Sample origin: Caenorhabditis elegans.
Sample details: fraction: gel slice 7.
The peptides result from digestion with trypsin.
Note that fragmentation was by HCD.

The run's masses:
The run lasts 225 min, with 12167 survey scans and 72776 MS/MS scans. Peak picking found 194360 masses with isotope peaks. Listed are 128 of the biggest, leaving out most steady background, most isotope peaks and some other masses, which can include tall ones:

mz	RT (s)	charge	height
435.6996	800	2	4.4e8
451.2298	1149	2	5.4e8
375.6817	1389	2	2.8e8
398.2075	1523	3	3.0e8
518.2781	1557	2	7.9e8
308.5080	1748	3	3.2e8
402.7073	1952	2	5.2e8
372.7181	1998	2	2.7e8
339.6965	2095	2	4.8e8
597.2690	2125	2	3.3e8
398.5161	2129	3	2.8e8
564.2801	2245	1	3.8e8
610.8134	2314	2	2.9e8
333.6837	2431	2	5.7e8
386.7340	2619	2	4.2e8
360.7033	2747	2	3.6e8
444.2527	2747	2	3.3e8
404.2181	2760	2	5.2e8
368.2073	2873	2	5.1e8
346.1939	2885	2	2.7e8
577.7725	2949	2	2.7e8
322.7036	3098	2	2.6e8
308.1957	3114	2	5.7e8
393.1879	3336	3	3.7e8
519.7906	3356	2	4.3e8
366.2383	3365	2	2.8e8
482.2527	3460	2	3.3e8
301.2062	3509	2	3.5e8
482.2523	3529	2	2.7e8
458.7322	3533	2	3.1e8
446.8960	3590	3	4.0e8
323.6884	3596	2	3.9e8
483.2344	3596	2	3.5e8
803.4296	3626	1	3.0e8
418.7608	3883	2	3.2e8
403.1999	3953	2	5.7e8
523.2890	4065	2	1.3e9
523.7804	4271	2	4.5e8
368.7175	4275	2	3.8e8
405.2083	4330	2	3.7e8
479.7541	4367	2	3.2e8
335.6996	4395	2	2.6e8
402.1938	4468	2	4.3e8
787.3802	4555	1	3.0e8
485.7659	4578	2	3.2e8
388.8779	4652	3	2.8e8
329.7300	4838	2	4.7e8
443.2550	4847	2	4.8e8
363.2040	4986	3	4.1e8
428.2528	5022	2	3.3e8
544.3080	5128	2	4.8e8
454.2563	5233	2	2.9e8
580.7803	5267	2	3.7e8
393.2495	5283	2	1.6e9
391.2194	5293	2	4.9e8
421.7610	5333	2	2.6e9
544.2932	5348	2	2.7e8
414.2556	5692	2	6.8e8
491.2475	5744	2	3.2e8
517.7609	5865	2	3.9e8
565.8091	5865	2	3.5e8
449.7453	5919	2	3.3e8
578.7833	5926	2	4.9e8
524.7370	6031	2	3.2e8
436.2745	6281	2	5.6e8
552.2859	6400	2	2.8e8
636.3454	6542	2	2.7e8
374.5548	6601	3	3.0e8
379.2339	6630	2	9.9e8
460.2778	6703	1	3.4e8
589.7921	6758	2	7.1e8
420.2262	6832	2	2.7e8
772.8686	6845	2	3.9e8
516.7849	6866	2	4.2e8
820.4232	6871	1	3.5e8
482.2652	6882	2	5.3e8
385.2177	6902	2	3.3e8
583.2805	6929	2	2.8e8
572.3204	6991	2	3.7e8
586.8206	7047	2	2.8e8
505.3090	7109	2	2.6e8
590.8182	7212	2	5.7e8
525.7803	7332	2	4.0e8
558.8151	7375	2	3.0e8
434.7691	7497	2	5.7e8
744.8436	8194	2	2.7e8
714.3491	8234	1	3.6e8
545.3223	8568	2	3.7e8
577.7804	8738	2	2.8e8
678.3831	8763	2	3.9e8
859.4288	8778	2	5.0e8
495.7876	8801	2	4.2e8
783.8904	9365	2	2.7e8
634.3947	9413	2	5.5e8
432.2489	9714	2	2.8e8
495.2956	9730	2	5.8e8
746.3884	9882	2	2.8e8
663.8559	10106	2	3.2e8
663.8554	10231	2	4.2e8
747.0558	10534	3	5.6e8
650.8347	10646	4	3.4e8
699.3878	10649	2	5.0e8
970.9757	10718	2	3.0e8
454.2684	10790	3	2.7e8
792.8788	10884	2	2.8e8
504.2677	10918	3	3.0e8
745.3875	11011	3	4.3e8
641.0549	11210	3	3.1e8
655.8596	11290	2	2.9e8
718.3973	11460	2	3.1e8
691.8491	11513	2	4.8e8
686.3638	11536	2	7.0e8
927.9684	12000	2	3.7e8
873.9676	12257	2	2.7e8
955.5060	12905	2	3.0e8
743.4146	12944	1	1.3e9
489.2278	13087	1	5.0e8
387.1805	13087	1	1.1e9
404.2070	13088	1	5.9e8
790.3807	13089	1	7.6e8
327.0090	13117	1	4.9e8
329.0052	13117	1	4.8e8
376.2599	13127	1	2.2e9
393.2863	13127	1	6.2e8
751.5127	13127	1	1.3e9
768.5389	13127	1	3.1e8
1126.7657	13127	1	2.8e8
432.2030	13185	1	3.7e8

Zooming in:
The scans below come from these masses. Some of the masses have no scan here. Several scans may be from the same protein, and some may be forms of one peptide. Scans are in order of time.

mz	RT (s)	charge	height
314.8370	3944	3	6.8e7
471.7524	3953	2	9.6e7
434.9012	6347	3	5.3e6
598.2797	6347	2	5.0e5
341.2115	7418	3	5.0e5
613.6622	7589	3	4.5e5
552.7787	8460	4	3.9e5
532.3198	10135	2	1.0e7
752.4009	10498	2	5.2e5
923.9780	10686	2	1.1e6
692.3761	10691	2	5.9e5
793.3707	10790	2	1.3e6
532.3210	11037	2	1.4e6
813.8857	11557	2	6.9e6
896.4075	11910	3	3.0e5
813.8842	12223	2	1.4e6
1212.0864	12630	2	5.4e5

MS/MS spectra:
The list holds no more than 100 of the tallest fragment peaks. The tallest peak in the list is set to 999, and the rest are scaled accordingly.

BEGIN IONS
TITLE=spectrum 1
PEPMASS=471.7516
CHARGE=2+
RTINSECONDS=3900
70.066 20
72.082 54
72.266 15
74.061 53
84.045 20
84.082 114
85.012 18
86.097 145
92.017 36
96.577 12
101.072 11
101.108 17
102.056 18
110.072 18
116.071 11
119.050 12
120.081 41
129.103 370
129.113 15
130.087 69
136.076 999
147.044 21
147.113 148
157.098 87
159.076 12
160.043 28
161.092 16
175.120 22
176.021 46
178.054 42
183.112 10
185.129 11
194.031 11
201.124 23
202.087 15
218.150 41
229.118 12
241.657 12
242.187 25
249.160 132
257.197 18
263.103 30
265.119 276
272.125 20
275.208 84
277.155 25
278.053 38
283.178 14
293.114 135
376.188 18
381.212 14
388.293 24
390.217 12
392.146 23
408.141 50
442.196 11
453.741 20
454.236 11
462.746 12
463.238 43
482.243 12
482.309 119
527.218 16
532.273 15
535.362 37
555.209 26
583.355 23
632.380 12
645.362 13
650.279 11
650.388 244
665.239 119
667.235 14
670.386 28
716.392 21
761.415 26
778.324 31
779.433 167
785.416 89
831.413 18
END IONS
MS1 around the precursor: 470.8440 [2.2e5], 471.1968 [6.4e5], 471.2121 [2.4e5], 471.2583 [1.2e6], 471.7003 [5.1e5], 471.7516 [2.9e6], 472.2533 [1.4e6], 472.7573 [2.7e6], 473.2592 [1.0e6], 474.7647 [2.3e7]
Fragment ions:
84.045 imm(E-18)
84.082 imm(K-17)
86.097 imm(L/I)
101.108 imm(K)
102.056 imm(E)
120.081 imm(F)
129.103 y1-18
130.087 y1-17
136.076 imm(Y)
147.113 y1
242.187 int IK
257.197 y2-18
263.103 int DF
265.119 a2
275.208 y2
293.114 b2
376.188 int DFI
381.212 y6-18^2
388.293 y3
390.217 y6^2
392.146 int EDF
408.141 b3
462.746 prec-18^2
463.238 prec-17^2
527.218 a4
535.362 y4
555.209 b4
632.380 y5-18
650.279 b5-18
650.388 y5
761.415 y6-18
779.433 y6
First choice: YEDFIKK
ID confidence: firm

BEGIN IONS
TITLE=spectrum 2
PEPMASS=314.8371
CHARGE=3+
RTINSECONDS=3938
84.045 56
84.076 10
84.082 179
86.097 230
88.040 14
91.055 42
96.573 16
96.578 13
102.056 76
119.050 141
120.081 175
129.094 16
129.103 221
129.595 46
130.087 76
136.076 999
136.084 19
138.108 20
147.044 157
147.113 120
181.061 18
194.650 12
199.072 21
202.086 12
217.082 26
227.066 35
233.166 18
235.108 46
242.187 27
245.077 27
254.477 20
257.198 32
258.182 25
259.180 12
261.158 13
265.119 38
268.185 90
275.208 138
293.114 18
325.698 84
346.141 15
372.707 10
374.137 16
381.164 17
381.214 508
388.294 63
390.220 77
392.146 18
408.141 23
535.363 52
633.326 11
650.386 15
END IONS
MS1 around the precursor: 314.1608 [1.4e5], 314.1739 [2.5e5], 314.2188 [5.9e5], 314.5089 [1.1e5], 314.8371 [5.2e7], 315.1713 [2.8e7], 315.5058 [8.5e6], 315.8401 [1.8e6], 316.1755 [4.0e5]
The same neutral mass as scan 1, in a different charge state. The peaks in common include scan 1's b2, b3, y1, y2, y3, y4, y5 and y6^2.
Fragment ions:
84.045 imm(E-18)
84.082 imm(K-17)
86.097 imm(L/I)
88.040 imm(D)
102.056 imm(E)
120.081 imm(F)
129.103 y1-18
129.595 y2-17^2
130.087 y1-17
136.076 imm(Y)
138.108 y2^2
147.113 y1
194.650 y3^2
217.082 int ED-28
227.066 int ED-18
242.187 int IK
245.077 int ED
257.198 y2-18
258.182 y2-17
265.119 a2
268.185 y4^2
275.208 y2
293.114 b2
325.698 y5^2
374.137 int EDF-18
381.214 y6-18^2
388.294 y3
390.220 y6^2
392.146 int EDF
408.141 b3
535.363 y4
650.386 y5
First choice: YEDFIKK
ID confidence: firm

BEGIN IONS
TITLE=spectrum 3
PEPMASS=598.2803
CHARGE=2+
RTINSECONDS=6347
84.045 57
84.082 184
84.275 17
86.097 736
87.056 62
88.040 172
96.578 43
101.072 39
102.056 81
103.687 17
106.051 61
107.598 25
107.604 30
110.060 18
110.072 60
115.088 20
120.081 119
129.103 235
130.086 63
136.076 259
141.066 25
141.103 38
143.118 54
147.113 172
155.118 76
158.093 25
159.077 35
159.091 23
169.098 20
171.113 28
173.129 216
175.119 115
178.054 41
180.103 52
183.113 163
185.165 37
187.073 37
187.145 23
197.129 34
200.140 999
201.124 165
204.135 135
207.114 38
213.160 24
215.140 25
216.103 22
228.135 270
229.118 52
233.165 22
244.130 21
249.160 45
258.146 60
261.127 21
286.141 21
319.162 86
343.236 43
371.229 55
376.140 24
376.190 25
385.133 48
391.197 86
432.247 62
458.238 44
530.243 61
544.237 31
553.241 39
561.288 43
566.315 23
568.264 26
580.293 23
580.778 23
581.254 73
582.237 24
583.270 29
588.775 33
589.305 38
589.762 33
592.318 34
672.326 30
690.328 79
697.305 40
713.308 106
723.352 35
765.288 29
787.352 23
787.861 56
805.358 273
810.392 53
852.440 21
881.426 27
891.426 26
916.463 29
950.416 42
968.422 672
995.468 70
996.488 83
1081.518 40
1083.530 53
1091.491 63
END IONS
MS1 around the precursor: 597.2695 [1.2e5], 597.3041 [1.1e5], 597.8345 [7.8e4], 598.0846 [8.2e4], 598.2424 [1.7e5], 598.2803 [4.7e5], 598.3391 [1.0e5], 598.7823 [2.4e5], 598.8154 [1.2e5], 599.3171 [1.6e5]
Fragment ions:
84.045 imm(E-18)
84.082 imm(K-17)
86.097 imm(L/I)
87.056 a1
88.040 imm(D)
102.056 imm(E)
129.103 y1-18
130.086 y1-17
136.076 imm(Y)
147.113 y1
200.140 a2
201.124 int LD-28
204.135 y2
228.135 b2
229.118 int LD
286.141 int LDG
319.162 y3
391.197 b3
432.247 y4
561.288 y5
589.762 prec-17^2
672.326 y6-18
690.328 y6
787.352 y7-18
805.358 y7
950.416 y8-18
968.422 y8
First choice: NLYDEELDGK
ID confidence: firm

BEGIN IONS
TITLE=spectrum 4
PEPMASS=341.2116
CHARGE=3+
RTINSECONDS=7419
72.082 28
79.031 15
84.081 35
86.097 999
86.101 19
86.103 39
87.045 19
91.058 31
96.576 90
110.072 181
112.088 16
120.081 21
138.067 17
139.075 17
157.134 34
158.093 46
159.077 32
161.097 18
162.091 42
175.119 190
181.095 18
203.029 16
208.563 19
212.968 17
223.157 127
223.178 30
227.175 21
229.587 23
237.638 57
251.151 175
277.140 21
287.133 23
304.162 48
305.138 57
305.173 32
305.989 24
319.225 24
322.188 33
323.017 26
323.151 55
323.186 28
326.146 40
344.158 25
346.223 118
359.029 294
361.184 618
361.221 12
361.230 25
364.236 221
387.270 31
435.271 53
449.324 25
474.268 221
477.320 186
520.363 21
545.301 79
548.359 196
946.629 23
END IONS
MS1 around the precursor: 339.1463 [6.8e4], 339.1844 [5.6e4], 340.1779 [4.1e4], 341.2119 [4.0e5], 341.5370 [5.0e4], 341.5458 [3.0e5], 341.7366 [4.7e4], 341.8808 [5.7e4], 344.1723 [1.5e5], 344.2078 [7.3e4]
Fragment ions:
86.097 imm(L/I)
110.072 imm(H)
112.088 imm(R-17)
158.093 y1-17
175.119 y1
181.095 y3^2
223.157 a2
227.175 int IL
237.638 y4^2
251.151 b2
287.133 y2-17
304.162 y2
344.158 y3-17
346.223 b3-18
361.184 y3
364.236 b3
449.324 a4
474.268 y4
477.320 b4
520.363 a5
545.301 y5
548.359 b5
First choice: HILLALGER
ID confidence: firm

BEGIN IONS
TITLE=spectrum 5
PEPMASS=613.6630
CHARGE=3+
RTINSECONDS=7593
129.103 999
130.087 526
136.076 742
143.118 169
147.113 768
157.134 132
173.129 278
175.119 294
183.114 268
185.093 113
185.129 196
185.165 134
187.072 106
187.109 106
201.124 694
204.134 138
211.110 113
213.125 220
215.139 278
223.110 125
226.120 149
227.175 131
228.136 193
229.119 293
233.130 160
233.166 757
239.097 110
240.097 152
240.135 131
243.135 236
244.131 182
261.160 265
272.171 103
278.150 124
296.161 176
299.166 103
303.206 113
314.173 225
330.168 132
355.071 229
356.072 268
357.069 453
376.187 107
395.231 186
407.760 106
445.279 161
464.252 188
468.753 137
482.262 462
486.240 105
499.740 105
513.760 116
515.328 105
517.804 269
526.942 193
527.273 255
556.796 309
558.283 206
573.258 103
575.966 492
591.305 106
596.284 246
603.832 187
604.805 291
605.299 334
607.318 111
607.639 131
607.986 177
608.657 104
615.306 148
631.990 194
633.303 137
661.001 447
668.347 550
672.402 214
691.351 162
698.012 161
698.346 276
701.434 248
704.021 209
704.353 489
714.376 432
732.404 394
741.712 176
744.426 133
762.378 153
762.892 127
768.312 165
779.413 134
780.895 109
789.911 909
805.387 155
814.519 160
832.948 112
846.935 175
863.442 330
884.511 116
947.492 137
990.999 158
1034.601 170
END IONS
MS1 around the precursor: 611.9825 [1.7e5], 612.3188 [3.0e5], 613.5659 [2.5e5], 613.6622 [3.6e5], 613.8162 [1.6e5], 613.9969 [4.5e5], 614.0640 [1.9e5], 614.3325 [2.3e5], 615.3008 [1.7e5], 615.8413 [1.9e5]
Fragment ions:
129.103 y1-18
130.087 y1-17
136.076 imm(Y)
147.113 y1
233.166 a2
244.131 b4-17^2
261.160 b2
376.187 b3
407.760 y7^2
517.804 y9^2
526.942 y14^3
527.273 y14^3+i
575.966 y15^3
603.832 y11^2
607.986 prec-17^3
615.306 b5-18
668.347 y12^2
691.351 b12^2
701.434 y6
732.404 y13^2
780.895 y14-18^2
789.911 y14^2
805.387 b7
814.519 y7
846.935 b15^2
863.442 y15^2
1034.601 y9
First choice: LFDKEGN[Deamidated]GYISRPTLK
ID confidence: firm

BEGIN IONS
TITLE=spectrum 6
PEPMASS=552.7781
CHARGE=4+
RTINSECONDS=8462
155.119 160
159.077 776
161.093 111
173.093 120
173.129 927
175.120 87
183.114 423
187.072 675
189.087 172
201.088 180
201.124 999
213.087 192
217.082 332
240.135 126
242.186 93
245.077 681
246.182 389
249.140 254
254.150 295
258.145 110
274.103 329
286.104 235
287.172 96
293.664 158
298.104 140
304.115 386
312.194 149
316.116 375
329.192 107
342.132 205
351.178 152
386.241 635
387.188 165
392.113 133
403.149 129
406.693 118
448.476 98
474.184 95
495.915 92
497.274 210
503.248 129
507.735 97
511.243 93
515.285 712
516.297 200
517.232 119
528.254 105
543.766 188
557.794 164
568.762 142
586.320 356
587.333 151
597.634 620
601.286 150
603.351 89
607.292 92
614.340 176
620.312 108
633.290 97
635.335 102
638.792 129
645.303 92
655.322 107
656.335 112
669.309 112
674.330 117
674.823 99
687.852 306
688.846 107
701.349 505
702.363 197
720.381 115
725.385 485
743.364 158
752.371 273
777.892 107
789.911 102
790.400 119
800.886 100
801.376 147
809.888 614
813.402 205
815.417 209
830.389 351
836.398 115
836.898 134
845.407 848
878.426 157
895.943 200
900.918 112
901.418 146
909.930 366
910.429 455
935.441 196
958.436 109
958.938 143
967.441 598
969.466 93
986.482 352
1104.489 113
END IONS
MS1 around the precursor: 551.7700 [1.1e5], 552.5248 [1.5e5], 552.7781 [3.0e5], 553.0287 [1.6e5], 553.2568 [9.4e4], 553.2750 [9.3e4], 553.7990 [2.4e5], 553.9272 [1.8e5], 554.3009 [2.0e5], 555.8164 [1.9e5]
Fragment ions:
173.129 a2
183.114 b2-18
201.124 b2
246.182 y2
254.150 b3-18
274.103 int SAD
387.188 b4
620.312 y6
645.303 y18^3
687.852 y13^2
752.371 y14^2
800.886 y15-18^2
801.376 y15-17^2
809.888 y15^2
836.398 y16-18^2
836.898 y16-17^2
845.407 y16^2
900.918 y17-18^2
901.418 y17-17^2
909.930 y17^2
910.429 y17^2+i
958.436 y18-18^2
958.938 y18-17^2
967.441 y18^2
First choice: LSADEADELLKGVEDGEGMVK via the M+3 peak
ID confidence: speculative

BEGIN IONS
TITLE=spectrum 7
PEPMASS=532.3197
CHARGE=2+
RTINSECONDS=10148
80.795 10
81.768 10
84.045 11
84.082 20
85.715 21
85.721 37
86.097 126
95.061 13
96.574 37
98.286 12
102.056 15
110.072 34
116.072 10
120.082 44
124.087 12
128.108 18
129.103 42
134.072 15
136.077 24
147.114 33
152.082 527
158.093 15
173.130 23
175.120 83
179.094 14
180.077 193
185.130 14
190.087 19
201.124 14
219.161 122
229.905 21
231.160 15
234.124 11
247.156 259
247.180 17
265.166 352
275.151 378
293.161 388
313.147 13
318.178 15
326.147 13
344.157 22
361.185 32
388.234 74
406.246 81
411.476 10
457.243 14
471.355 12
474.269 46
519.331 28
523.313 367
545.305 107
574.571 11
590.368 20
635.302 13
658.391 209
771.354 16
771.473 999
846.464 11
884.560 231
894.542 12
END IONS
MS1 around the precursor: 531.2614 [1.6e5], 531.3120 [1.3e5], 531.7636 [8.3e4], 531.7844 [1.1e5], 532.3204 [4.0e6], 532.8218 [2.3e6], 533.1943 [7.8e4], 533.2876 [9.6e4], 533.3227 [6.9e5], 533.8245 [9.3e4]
Against scan 4, the neutral mass is about 42.01 Da heavier. Recurring here: scan 4's y1, y3, y4 and y5. Shifted by that mass: scan 4's b2 to 293.161, b3 to 406.246, b4 to 519.331, b5 to 590.368.
Fragment ions:
84.045 imm(E-18)
86.097 imm(L/I)
102.056 imm(E)
110.072 imm(H)
152.082 a1
158.093 y1-17
175.120 y1
180.077 b1
185.130 int LA
265.166 a2
275.151 b2-18
293.161 b2
344.157 y3-17
361.185 y3
388.234 b3-18
406.246 b3
457.243 y4-17
474.269 y4
519.331 b4
523.313 prec-18^2
545.305 y5
590.368 b5
658.391 y6
771.473 y7
884.560 y8
First choice: [Acetyl]-HILLALGER
ID confidence: good

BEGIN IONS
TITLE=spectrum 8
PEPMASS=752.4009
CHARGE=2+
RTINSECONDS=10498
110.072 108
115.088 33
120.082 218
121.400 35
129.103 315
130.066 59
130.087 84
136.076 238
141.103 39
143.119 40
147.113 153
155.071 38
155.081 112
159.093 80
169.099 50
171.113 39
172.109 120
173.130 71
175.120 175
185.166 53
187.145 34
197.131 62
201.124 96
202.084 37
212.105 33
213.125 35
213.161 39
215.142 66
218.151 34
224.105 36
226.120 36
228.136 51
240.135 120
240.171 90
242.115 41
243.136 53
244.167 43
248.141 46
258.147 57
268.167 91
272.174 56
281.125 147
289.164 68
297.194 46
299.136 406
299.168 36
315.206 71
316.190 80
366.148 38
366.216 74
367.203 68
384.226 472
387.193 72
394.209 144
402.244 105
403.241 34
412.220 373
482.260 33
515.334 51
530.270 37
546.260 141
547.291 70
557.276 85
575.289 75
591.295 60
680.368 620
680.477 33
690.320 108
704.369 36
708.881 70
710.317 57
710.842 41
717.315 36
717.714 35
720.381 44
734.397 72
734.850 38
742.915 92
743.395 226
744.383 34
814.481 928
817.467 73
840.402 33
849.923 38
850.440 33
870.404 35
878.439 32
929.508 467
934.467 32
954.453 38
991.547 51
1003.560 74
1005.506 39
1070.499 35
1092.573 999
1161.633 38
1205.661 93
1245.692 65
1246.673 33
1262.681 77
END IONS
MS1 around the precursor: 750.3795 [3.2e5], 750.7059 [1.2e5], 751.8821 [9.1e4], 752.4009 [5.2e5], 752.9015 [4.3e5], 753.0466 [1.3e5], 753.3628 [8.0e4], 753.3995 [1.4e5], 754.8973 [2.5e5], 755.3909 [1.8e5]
Fragment ions:
136.076 imm(Y)
143.119 int GI-28
155.081 int GP
171.113 int GI
175.120 y1
187.145 int TI-28
197.131 int TI-18
212.105 int GPG
215.142 int TI
224.105 b3-18
228.136 int LN
242.115 b3
268.167 int PGI
281.125 b4-18
289.164 y2
299.136 b4
316.190 int TTI
384.226 a5
394.209 b5-18
402.244 y3
412.220 b5
515.334 y4
546.260 int PGIYD
547.291 a6
557.276 b6-18
575.289 b6
680.368 y12^2
690.320 b7
708.881 y13^2
743.395 prec-18^2
814.481 y7
870.404 b9-18
929.508 y8
1092.573 y9
1205.661 y10
1262.681 y11
First choice: SGPGIYDPTTILNR
ID confidence: firm

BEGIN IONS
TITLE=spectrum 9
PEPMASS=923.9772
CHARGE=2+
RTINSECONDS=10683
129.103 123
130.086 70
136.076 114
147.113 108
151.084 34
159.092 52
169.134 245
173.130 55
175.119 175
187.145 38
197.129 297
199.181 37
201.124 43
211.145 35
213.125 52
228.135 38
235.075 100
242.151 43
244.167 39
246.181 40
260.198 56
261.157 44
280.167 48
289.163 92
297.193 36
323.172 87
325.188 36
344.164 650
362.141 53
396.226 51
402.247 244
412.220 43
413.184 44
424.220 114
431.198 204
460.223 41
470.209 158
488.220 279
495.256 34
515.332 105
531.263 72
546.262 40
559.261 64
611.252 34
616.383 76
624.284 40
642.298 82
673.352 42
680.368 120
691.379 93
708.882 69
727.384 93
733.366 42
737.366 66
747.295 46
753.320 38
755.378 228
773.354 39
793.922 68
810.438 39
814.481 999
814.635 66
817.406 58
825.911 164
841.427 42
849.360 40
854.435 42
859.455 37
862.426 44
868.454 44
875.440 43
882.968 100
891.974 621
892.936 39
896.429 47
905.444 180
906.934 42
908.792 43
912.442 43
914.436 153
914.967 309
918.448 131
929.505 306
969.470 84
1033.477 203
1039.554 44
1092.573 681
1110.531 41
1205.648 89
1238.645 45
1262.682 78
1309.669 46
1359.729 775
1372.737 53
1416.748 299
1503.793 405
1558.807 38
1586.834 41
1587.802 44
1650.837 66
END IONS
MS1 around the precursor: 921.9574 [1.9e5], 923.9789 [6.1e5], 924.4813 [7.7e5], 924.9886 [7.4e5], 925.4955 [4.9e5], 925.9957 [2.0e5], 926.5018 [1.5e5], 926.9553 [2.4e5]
Against scan 8, this peptide measures about 343.15 Da heavier. Shared peaks include scan 8's y4, y7, y8, y9, y10, y11, y12^2 and y13^2. Moved by the same mass: scan 8's b4 to 642.298 (b7 here), b5 to 755.378 (b8 here), b6 to 918.448 (b9 here), b7 to 1033.477 (b10 here).
Fragment ions:
136.076 imm(Y)
169.134 a2
175.119 y1
197.129 b2
228.135 int LN
235.075 int M[Oxidation]S
280.167 b3-64
289.163 y2
325.188 int GPGI
344.164 b3
402.247 y3
413.184 b4-18
424.220 b5-64
431.198 b4
460.223 a5
470.209 b5-18
488.220 b5
515.332 y4
546.262 int PGIYD
616.383 y5
624.284 b7-18
642.298 b7
680.368 y12^2
691.379 b8-64
708.882 y13^2
727.384 a8
737.366 b8-18
755.378 b8
814.481 y7
817.406 y15-17^2
825.911 y15^2
875.440 y16^2
891.974 prec-64^2
914.967 prec-18^2
918.448 b9
929.505 y8
969.470 b10-64
1033.477 b10
1092.573 y9
1205.648 y10
1262.682 y11
1359.729 y12
1416.748 y13
1503.793 y14
1558.807 b15
1586.834 y15-64
1650.837 y15
First choice: PVM[Oxidation]SGPGIYDPTTILNR
ID confidence: firm

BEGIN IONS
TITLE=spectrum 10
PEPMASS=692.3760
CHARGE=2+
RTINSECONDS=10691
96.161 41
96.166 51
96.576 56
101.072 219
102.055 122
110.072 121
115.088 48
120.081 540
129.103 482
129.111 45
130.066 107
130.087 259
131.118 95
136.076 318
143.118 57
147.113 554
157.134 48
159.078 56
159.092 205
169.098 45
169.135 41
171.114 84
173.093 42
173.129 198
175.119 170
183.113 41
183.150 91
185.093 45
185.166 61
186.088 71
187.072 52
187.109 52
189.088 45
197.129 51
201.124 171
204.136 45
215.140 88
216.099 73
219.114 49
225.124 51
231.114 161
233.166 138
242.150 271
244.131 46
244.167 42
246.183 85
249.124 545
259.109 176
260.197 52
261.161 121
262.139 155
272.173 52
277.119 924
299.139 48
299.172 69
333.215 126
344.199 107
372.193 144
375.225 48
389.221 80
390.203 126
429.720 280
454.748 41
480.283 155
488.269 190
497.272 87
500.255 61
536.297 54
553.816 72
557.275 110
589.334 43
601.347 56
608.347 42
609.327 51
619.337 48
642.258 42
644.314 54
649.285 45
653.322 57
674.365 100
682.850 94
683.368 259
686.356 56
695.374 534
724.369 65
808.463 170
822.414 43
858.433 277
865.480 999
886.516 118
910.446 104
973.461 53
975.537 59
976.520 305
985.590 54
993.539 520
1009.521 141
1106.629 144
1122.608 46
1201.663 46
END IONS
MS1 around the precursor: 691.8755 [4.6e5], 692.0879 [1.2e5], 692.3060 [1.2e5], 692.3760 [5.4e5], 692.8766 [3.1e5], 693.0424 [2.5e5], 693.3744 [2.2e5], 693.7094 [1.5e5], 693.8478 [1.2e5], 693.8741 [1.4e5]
Fragment ions:
101.072 imm(Q)
102.055 a1
120.081 imm(F)
129.103 y1-18
130.087 y1-17
143.118 int GI-28
147.113 y1
169.098 int SV-18
171.114 int GI
173.129 int IS-28
183.113 int IS-18
186.088 int QG
187.109 int SV
201.124 int IS
216.099 int SQ
233.166 int FI-28
242.150 int IQ
246.183 y2
249.124 a2
259.109 b2-18
261.161 int FI
277.119 b2
299.172 int IQG
333.215 y3
372.193 b3-18
389.221 int FIQ
390.203 b3
480.283 y4
488.269 y9-18^2
497.272 y9^2
500.255 b4-18
553.816 y10^2
557.275 b5-18
608.347 y5
695.374 y6
808.463 y7
865.480 y8
975.537 y9-18
976.520 y9-17
993.539 y9
1106.629 y10
First choice: EFIQGISQFSVK via the M+1 peak
ID confidence: firm

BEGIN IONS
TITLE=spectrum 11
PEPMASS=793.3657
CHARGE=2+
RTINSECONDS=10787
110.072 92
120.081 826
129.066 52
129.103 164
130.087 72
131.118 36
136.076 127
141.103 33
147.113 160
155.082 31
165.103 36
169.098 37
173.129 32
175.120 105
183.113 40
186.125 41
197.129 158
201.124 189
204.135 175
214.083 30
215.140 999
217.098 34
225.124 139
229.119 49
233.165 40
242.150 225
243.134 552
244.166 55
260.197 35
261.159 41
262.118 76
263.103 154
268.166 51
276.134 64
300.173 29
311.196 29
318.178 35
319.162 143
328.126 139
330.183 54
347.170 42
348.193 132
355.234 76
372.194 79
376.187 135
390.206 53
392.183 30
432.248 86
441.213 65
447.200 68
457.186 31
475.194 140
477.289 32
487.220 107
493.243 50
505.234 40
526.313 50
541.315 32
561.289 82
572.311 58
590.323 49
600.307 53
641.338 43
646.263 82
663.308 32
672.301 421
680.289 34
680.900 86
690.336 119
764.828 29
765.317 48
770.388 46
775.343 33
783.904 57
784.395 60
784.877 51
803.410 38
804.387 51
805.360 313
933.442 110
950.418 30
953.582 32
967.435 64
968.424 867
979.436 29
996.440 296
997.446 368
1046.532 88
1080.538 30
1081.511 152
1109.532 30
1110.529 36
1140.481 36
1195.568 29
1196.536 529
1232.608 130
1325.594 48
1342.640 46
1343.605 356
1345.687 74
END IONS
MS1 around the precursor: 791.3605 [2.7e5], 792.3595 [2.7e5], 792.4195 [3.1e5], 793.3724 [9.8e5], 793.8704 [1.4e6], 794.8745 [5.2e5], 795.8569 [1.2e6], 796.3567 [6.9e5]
Compared with scan 3, this peptide measures about 390.17 Da heavier. Shared peaks include that scan's y1, y2, y3, y4, y5, y6, y7 and y8.
Fragment ions:
120.081 imm(F)
129.103 y1-18
130.087 y1-17
136.076 imm(Y)
147.113 y1
186.125 y2-18
201.124 int N[Deamidated]L-28
204.135 y2
215.140 a2
225.124 b2-18
229.119 int N[Deamidated]L
233.165 int IF-28
243.134 b2
261.159 int IF
263.103 int FN[Deamidated]
319.162 y3
372.194 b3-18
376.187 int IFN[Deamidated]
390.206 b3
392.183 int N[Deamidated]LY
432.248 y4
487.220 b4-18
505.234 b4
561.289 y5
600.307 b5-18
663.308 y11-18^2
672.301 y11^2
690.336 y6
805.360 y7
950.418 y8-18
968.424 y8
1081.511 y9
1196.536 y10
1325.594 y11-18
1343.605 y11
First choice: EIFN[Deamidated]LYDEELDGK
ID confidence: good

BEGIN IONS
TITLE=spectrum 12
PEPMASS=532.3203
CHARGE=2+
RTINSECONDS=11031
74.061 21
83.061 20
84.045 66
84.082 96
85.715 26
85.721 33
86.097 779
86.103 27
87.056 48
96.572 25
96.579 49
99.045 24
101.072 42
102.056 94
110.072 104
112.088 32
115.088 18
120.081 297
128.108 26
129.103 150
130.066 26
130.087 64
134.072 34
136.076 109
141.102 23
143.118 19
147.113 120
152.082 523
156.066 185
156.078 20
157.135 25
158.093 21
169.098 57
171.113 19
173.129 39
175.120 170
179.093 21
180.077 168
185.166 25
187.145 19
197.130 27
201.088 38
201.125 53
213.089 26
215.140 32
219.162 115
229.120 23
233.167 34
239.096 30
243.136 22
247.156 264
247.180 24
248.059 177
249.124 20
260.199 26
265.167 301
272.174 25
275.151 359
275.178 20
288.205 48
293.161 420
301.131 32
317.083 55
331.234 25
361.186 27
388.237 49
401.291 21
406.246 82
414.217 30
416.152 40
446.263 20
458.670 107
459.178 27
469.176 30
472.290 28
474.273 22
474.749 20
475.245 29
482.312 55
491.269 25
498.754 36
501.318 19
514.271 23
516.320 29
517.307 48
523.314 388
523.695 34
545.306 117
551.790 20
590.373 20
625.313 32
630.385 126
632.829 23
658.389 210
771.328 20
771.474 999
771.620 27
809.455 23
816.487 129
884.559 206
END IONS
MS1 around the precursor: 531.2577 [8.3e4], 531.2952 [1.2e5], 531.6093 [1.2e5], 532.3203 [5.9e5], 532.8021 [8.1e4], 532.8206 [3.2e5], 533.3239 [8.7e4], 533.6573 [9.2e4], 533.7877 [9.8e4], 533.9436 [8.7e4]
The same precursor as scan 7, but 15 min later. Recurring here: that scan's b5, y1, y3, y4, y5, y6, y7 and y8.
Fragment ions:
84.045 imm(E-18)
86.097 imm(L/I)
102.056 imm(E)
110.072 imm(H)
112.088 imm(R-17)
143.118 int LG-28
152.082 a1
158.093 y1-17
171.113 int LG
175.120 y1
180.077 b1
265.167 a2
275.151 b2-18
293.161 b2
361.186 y3
388.237 b3-18
406.246 b3
474.273 y4
501.318 b4-18
523.314 prec-18^2
545.306 y5
590.373 b5
658.389 y6
771.474 y7
884.559 y8
First choice: [Acetyl]-HILLALGER
ID confidence: fair

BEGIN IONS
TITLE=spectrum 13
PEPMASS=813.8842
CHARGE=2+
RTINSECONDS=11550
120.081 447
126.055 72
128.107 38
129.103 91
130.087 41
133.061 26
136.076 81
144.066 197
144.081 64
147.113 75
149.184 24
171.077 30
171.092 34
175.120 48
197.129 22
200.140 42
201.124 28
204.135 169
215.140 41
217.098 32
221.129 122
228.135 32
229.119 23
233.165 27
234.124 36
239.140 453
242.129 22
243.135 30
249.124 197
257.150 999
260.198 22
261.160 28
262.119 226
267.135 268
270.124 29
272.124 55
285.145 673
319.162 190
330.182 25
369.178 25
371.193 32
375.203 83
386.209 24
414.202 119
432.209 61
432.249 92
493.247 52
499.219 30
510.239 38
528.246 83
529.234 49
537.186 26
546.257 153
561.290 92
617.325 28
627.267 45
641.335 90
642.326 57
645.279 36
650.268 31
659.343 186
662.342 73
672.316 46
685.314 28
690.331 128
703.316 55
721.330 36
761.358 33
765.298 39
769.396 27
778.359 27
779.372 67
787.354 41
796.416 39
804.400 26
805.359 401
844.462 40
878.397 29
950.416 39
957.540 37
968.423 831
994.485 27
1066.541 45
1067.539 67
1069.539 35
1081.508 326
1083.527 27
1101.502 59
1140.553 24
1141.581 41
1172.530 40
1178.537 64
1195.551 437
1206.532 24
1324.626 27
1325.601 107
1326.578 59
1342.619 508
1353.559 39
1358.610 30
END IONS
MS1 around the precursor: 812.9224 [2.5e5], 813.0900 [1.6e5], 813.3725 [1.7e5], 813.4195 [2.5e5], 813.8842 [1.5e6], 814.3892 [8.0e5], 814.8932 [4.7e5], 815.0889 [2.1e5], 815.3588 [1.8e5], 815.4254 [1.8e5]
Compared with scan 11, this peptide measures about 41.04 Da heavier. Shared peaks include that scan's y2, y3, y4, y5, y6, y7, y8 and y9.
Fragment ions:
120.081 imm(F)
129.103 y1-18
130.087 y1-17
136.076 imm(Y)
144.066 a1
147.113 y1
200.140 int NL-28
201.124 int LD-28
204.135 y2
215.140 int EL-28
228.135 int NL
229.119 int LD
233.165 int IF-28
234.124 int FN-28
243.135 int EL
257.150 a2
261.160 int IF
262.119 int FN
267.135 b2-18
285.145 b2
319.162 y3
375.203 int IFN
414.202 b3-18
432.249 y4
528.246 b4-18
529.234 b4-17
537.186 int YDEE
546.257 b4
561.290 y5
641.335 b5-18
659.343 b5
672.316 y6-18
690.331 y6
787.354 y7-18
804.400 b6-18
805.359 y7
950.416 y8-18
968.423 y8
1081.508 y9
1195.551 y10
1325.601 y11-17
1342.619 y11
First choice: [Acetyl]-EIFNLYDEELDGK
ID confidence: tentative

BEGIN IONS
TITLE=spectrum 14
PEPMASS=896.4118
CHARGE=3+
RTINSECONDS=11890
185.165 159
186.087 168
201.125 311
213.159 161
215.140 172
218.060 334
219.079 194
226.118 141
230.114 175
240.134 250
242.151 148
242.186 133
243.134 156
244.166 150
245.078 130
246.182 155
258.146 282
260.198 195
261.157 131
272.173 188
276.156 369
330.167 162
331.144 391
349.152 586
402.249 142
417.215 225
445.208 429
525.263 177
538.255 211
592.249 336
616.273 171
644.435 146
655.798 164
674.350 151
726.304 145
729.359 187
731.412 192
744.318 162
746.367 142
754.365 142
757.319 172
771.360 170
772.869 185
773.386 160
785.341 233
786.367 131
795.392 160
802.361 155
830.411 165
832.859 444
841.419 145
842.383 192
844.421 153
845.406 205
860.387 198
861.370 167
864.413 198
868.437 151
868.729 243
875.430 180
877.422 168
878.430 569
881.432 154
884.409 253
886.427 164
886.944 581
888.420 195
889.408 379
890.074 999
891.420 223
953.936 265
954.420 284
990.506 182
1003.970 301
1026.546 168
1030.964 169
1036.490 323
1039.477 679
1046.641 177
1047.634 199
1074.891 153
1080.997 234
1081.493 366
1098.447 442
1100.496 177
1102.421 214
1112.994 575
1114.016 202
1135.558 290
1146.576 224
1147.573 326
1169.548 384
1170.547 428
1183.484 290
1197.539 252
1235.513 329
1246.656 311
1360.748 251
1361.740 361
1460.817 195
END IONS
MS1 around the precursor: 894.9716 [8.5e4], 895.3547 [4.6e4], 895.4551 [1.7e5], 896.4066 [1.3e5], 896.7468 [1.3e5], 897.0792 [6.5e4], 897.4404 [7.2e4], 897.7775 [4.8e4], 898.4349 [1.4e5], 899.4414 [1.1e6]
Fragment ions:
186.087 b2
258.146 y2-18
276.156 y2
331.144 b3-18
349.152 b3
445.208 b4-17
538.255 y4
592.249 b5-17
786.367 b14-17^2
832.859 y14^2
889.408 y15^2
890.074 prec-18^3
891.420 b8-18
1003.970 y17^2
1030.964 y18-17^2
1039.477 y18^2
1080.997 y19-64^2
1081.493 y19-64^2+i
1098.447 y9
1112.994 y19^2
1169.548 y20^2
1197.539 b21-17^2
1235.513 y10
First choice: QGYIM[Oxidation]ATQIGQIMHGMEQDFDEK via the M+1 peak
ID confidence: firm

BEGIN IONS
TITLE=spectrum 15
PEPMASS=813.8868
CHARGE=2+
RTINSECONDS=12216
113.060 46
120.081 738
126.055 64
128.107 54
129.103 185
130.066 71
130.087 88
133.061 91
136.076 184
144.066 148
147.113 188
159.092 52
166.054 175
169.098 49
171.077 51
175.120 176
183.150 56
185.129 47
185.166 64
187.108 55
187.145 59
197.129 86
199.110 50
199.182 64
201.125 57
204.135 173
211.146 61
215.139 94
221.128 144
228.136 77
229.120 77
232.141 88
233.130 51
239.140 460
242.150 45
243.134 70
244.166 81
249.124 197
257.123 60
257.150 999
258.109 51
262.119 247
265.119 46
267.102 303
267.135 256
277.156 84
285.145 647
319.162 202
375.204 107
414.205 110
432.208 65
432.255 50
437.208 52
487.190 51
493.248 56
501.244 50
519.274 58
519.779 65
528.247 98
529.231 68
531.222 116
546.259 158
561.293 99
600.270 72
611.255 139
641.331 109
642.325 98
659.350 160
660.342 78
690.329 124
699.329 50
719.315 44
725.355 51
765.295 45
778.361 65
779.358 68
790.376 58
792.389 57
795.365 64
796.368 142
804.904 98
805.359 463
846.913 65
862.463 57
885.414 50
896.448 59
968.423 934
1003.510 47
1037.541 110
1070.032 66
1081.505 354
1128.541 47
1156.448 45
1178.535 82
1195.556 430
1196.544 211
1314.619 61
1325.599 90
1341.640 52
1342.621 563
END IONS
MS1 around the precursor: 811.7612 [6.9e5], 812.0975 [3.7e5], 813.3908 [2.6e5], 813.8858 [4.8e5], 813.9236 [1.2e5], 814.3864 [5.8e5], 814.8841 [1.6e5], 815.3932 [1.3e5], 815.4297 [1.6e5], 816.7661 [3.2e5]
Fragment ions:
120.081 imm(F)
129.103 y1-18
130.087 y1-17
136.076 imm(Y)
144.066 a1
147.113 y1
187.108 y2-17
201.125 int LD-28
204.135 y2
215.139 int EL-28
228.136 int NL
229.120 int LD
243.134 int EL
257.150 a2
262.119 int FN
267.135 b2-18
277.156 int LY
285.145 b2
319.162 y3
375.204 int IFN
414.205 b3-18
432.208 b3
528.247 b4-18
529.231 b4-17
546.259 b4
561.293 y5
641.331 b5-18
642.325 b5-17
659.350 b5
690.329 y6
805.359 y7
968.423 y8
1081.505 y9
1178.535 y10-17
1195.556 y10
1325.599 y11-17
1342.621 y11
First choice: [Acetyl]-EIFNLYDEELDGK
ID confidence: speculative

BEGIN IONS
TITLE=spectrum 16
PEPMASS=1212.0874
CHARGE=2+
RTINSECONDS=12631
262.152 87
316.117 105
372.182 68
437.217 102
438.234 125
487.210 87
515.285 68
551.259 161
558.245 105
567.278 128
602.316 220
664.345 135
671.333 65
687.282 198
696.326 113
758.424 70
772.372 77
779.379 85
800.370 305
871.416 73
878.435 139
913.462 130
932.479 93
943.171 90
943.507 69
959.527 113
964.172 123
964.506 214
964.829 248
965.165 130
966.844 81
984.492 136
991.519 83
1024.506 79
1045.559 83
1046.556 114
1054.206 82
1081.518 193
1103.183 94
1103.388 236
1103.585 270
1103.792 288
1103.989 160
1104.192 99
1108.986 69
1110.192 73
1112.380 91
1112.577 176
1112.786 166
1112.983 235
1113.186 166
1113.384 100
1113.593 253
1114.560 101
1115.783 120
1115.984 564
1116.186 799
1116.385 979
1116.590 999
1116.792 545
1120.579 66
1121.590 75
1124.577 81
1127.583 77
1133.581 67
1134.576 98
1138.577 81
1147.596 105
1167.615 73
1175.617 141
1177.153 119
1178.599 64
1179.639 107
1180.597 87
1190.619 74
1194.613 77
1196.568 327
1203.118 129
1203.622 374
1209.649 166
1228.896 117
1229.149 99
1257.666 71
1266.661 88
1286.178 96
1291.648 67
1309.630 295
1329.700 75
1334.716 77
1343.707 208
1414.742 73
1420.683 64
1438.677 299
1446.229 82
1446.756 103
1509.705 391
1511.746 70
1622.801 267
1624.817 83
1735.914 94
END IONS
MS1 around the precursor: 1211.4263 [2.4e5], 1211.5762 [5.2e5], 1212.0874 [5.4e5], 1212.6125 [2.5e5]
Fragment ions:
316.117 b3
438.234 y3
558.245 b5
567.278 y4
687.282 b6
696.326 y5
772.372 a7
800.370 b7
913.462 b8
984.492 b9
1024.506 y8
1081.518 y9
1309.630 y11
1420.683 y12-18
1438.677 y12
1509.705 y13
1622.801 y14
First choice: AEDIEEILAEIDGSQIEEYQK via the M+1 peak
ID confidence: firm

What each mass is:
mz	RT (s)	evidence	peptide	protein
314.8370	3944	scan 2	YEDFIKK	mlc-3
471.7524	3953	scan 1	YEDFIKK	mlc-3
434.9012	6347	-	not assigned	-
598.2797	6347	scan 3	NLYDEELDGK	mlc-3
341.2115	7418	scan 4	HILLALGER	mlc-3
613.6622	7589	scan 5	LFDKEGN[Deamidated]GYISRPTLK	pat-10
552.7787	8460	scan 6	LSADEADELLKGVEDGEGMVK via the M+3 peak (only a guess)	mlc-3, if the peptide is right
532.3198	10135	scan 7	[Acetyl]-HILLALGER	mlc-3
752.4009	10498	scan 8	SGPGIYDPTTILNR	cni-1
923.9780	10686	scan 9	PVM[Oxidation]SGPGIYDPTTILNR	cni-1
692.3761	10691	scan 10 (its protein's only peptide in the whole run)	EFIQGISQFSVK via the M+1 peak	cnb-1 (rests on one peptide)
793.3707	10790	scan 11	EIFN[Deamidated]LYDEELDGK	mlc-3
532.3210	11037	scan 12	[Acetyl]-HILLALGER (uncertain)	mlc-3, if the peptide is right
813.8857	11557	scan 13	[Acetyl]-EIFNLYDEELDGK (uncertain)	mlc-3, if the peptide is right
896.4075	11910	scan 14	QGYIM[Oxidation]ATQIGQIMHGMEQDFDEK via the M+1 peak	pat-10
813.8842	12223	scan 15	[Acetyl]-EIFNLYDEELDGK (only a guess)	mlc-3, if the peptide is right
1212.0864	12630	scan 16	AEDIEEILAEIDGSQIEEYQK via the M+1 peak	pat-10

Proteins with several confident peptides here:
- Scans 1, 2, 3, 4, 7 and 11: 4 peptides of Myosin, essential light chain (mlc-3, P53014, Caenorhabditis elegans). These scans cover residues 11-23, 107-115 and 137-143 of its 153 residues. Scans 6, 12, 13 and 15 may belong here too.
- Scans 5, 14 and 16: 3 peptides of EF-hand domain-containing protein (pat-10, G5EF37, Caenorhabditis elegans). These scans cover residues 2-22, 32-54 and 102-117 of its 161 residues.
- Scans 8 and 9: 2 peptides of Protein cornichon homolog 1 (cni-1, Q22361, Caenorhabditis elegans). These scans cover residues 93-109 of its 145 residues.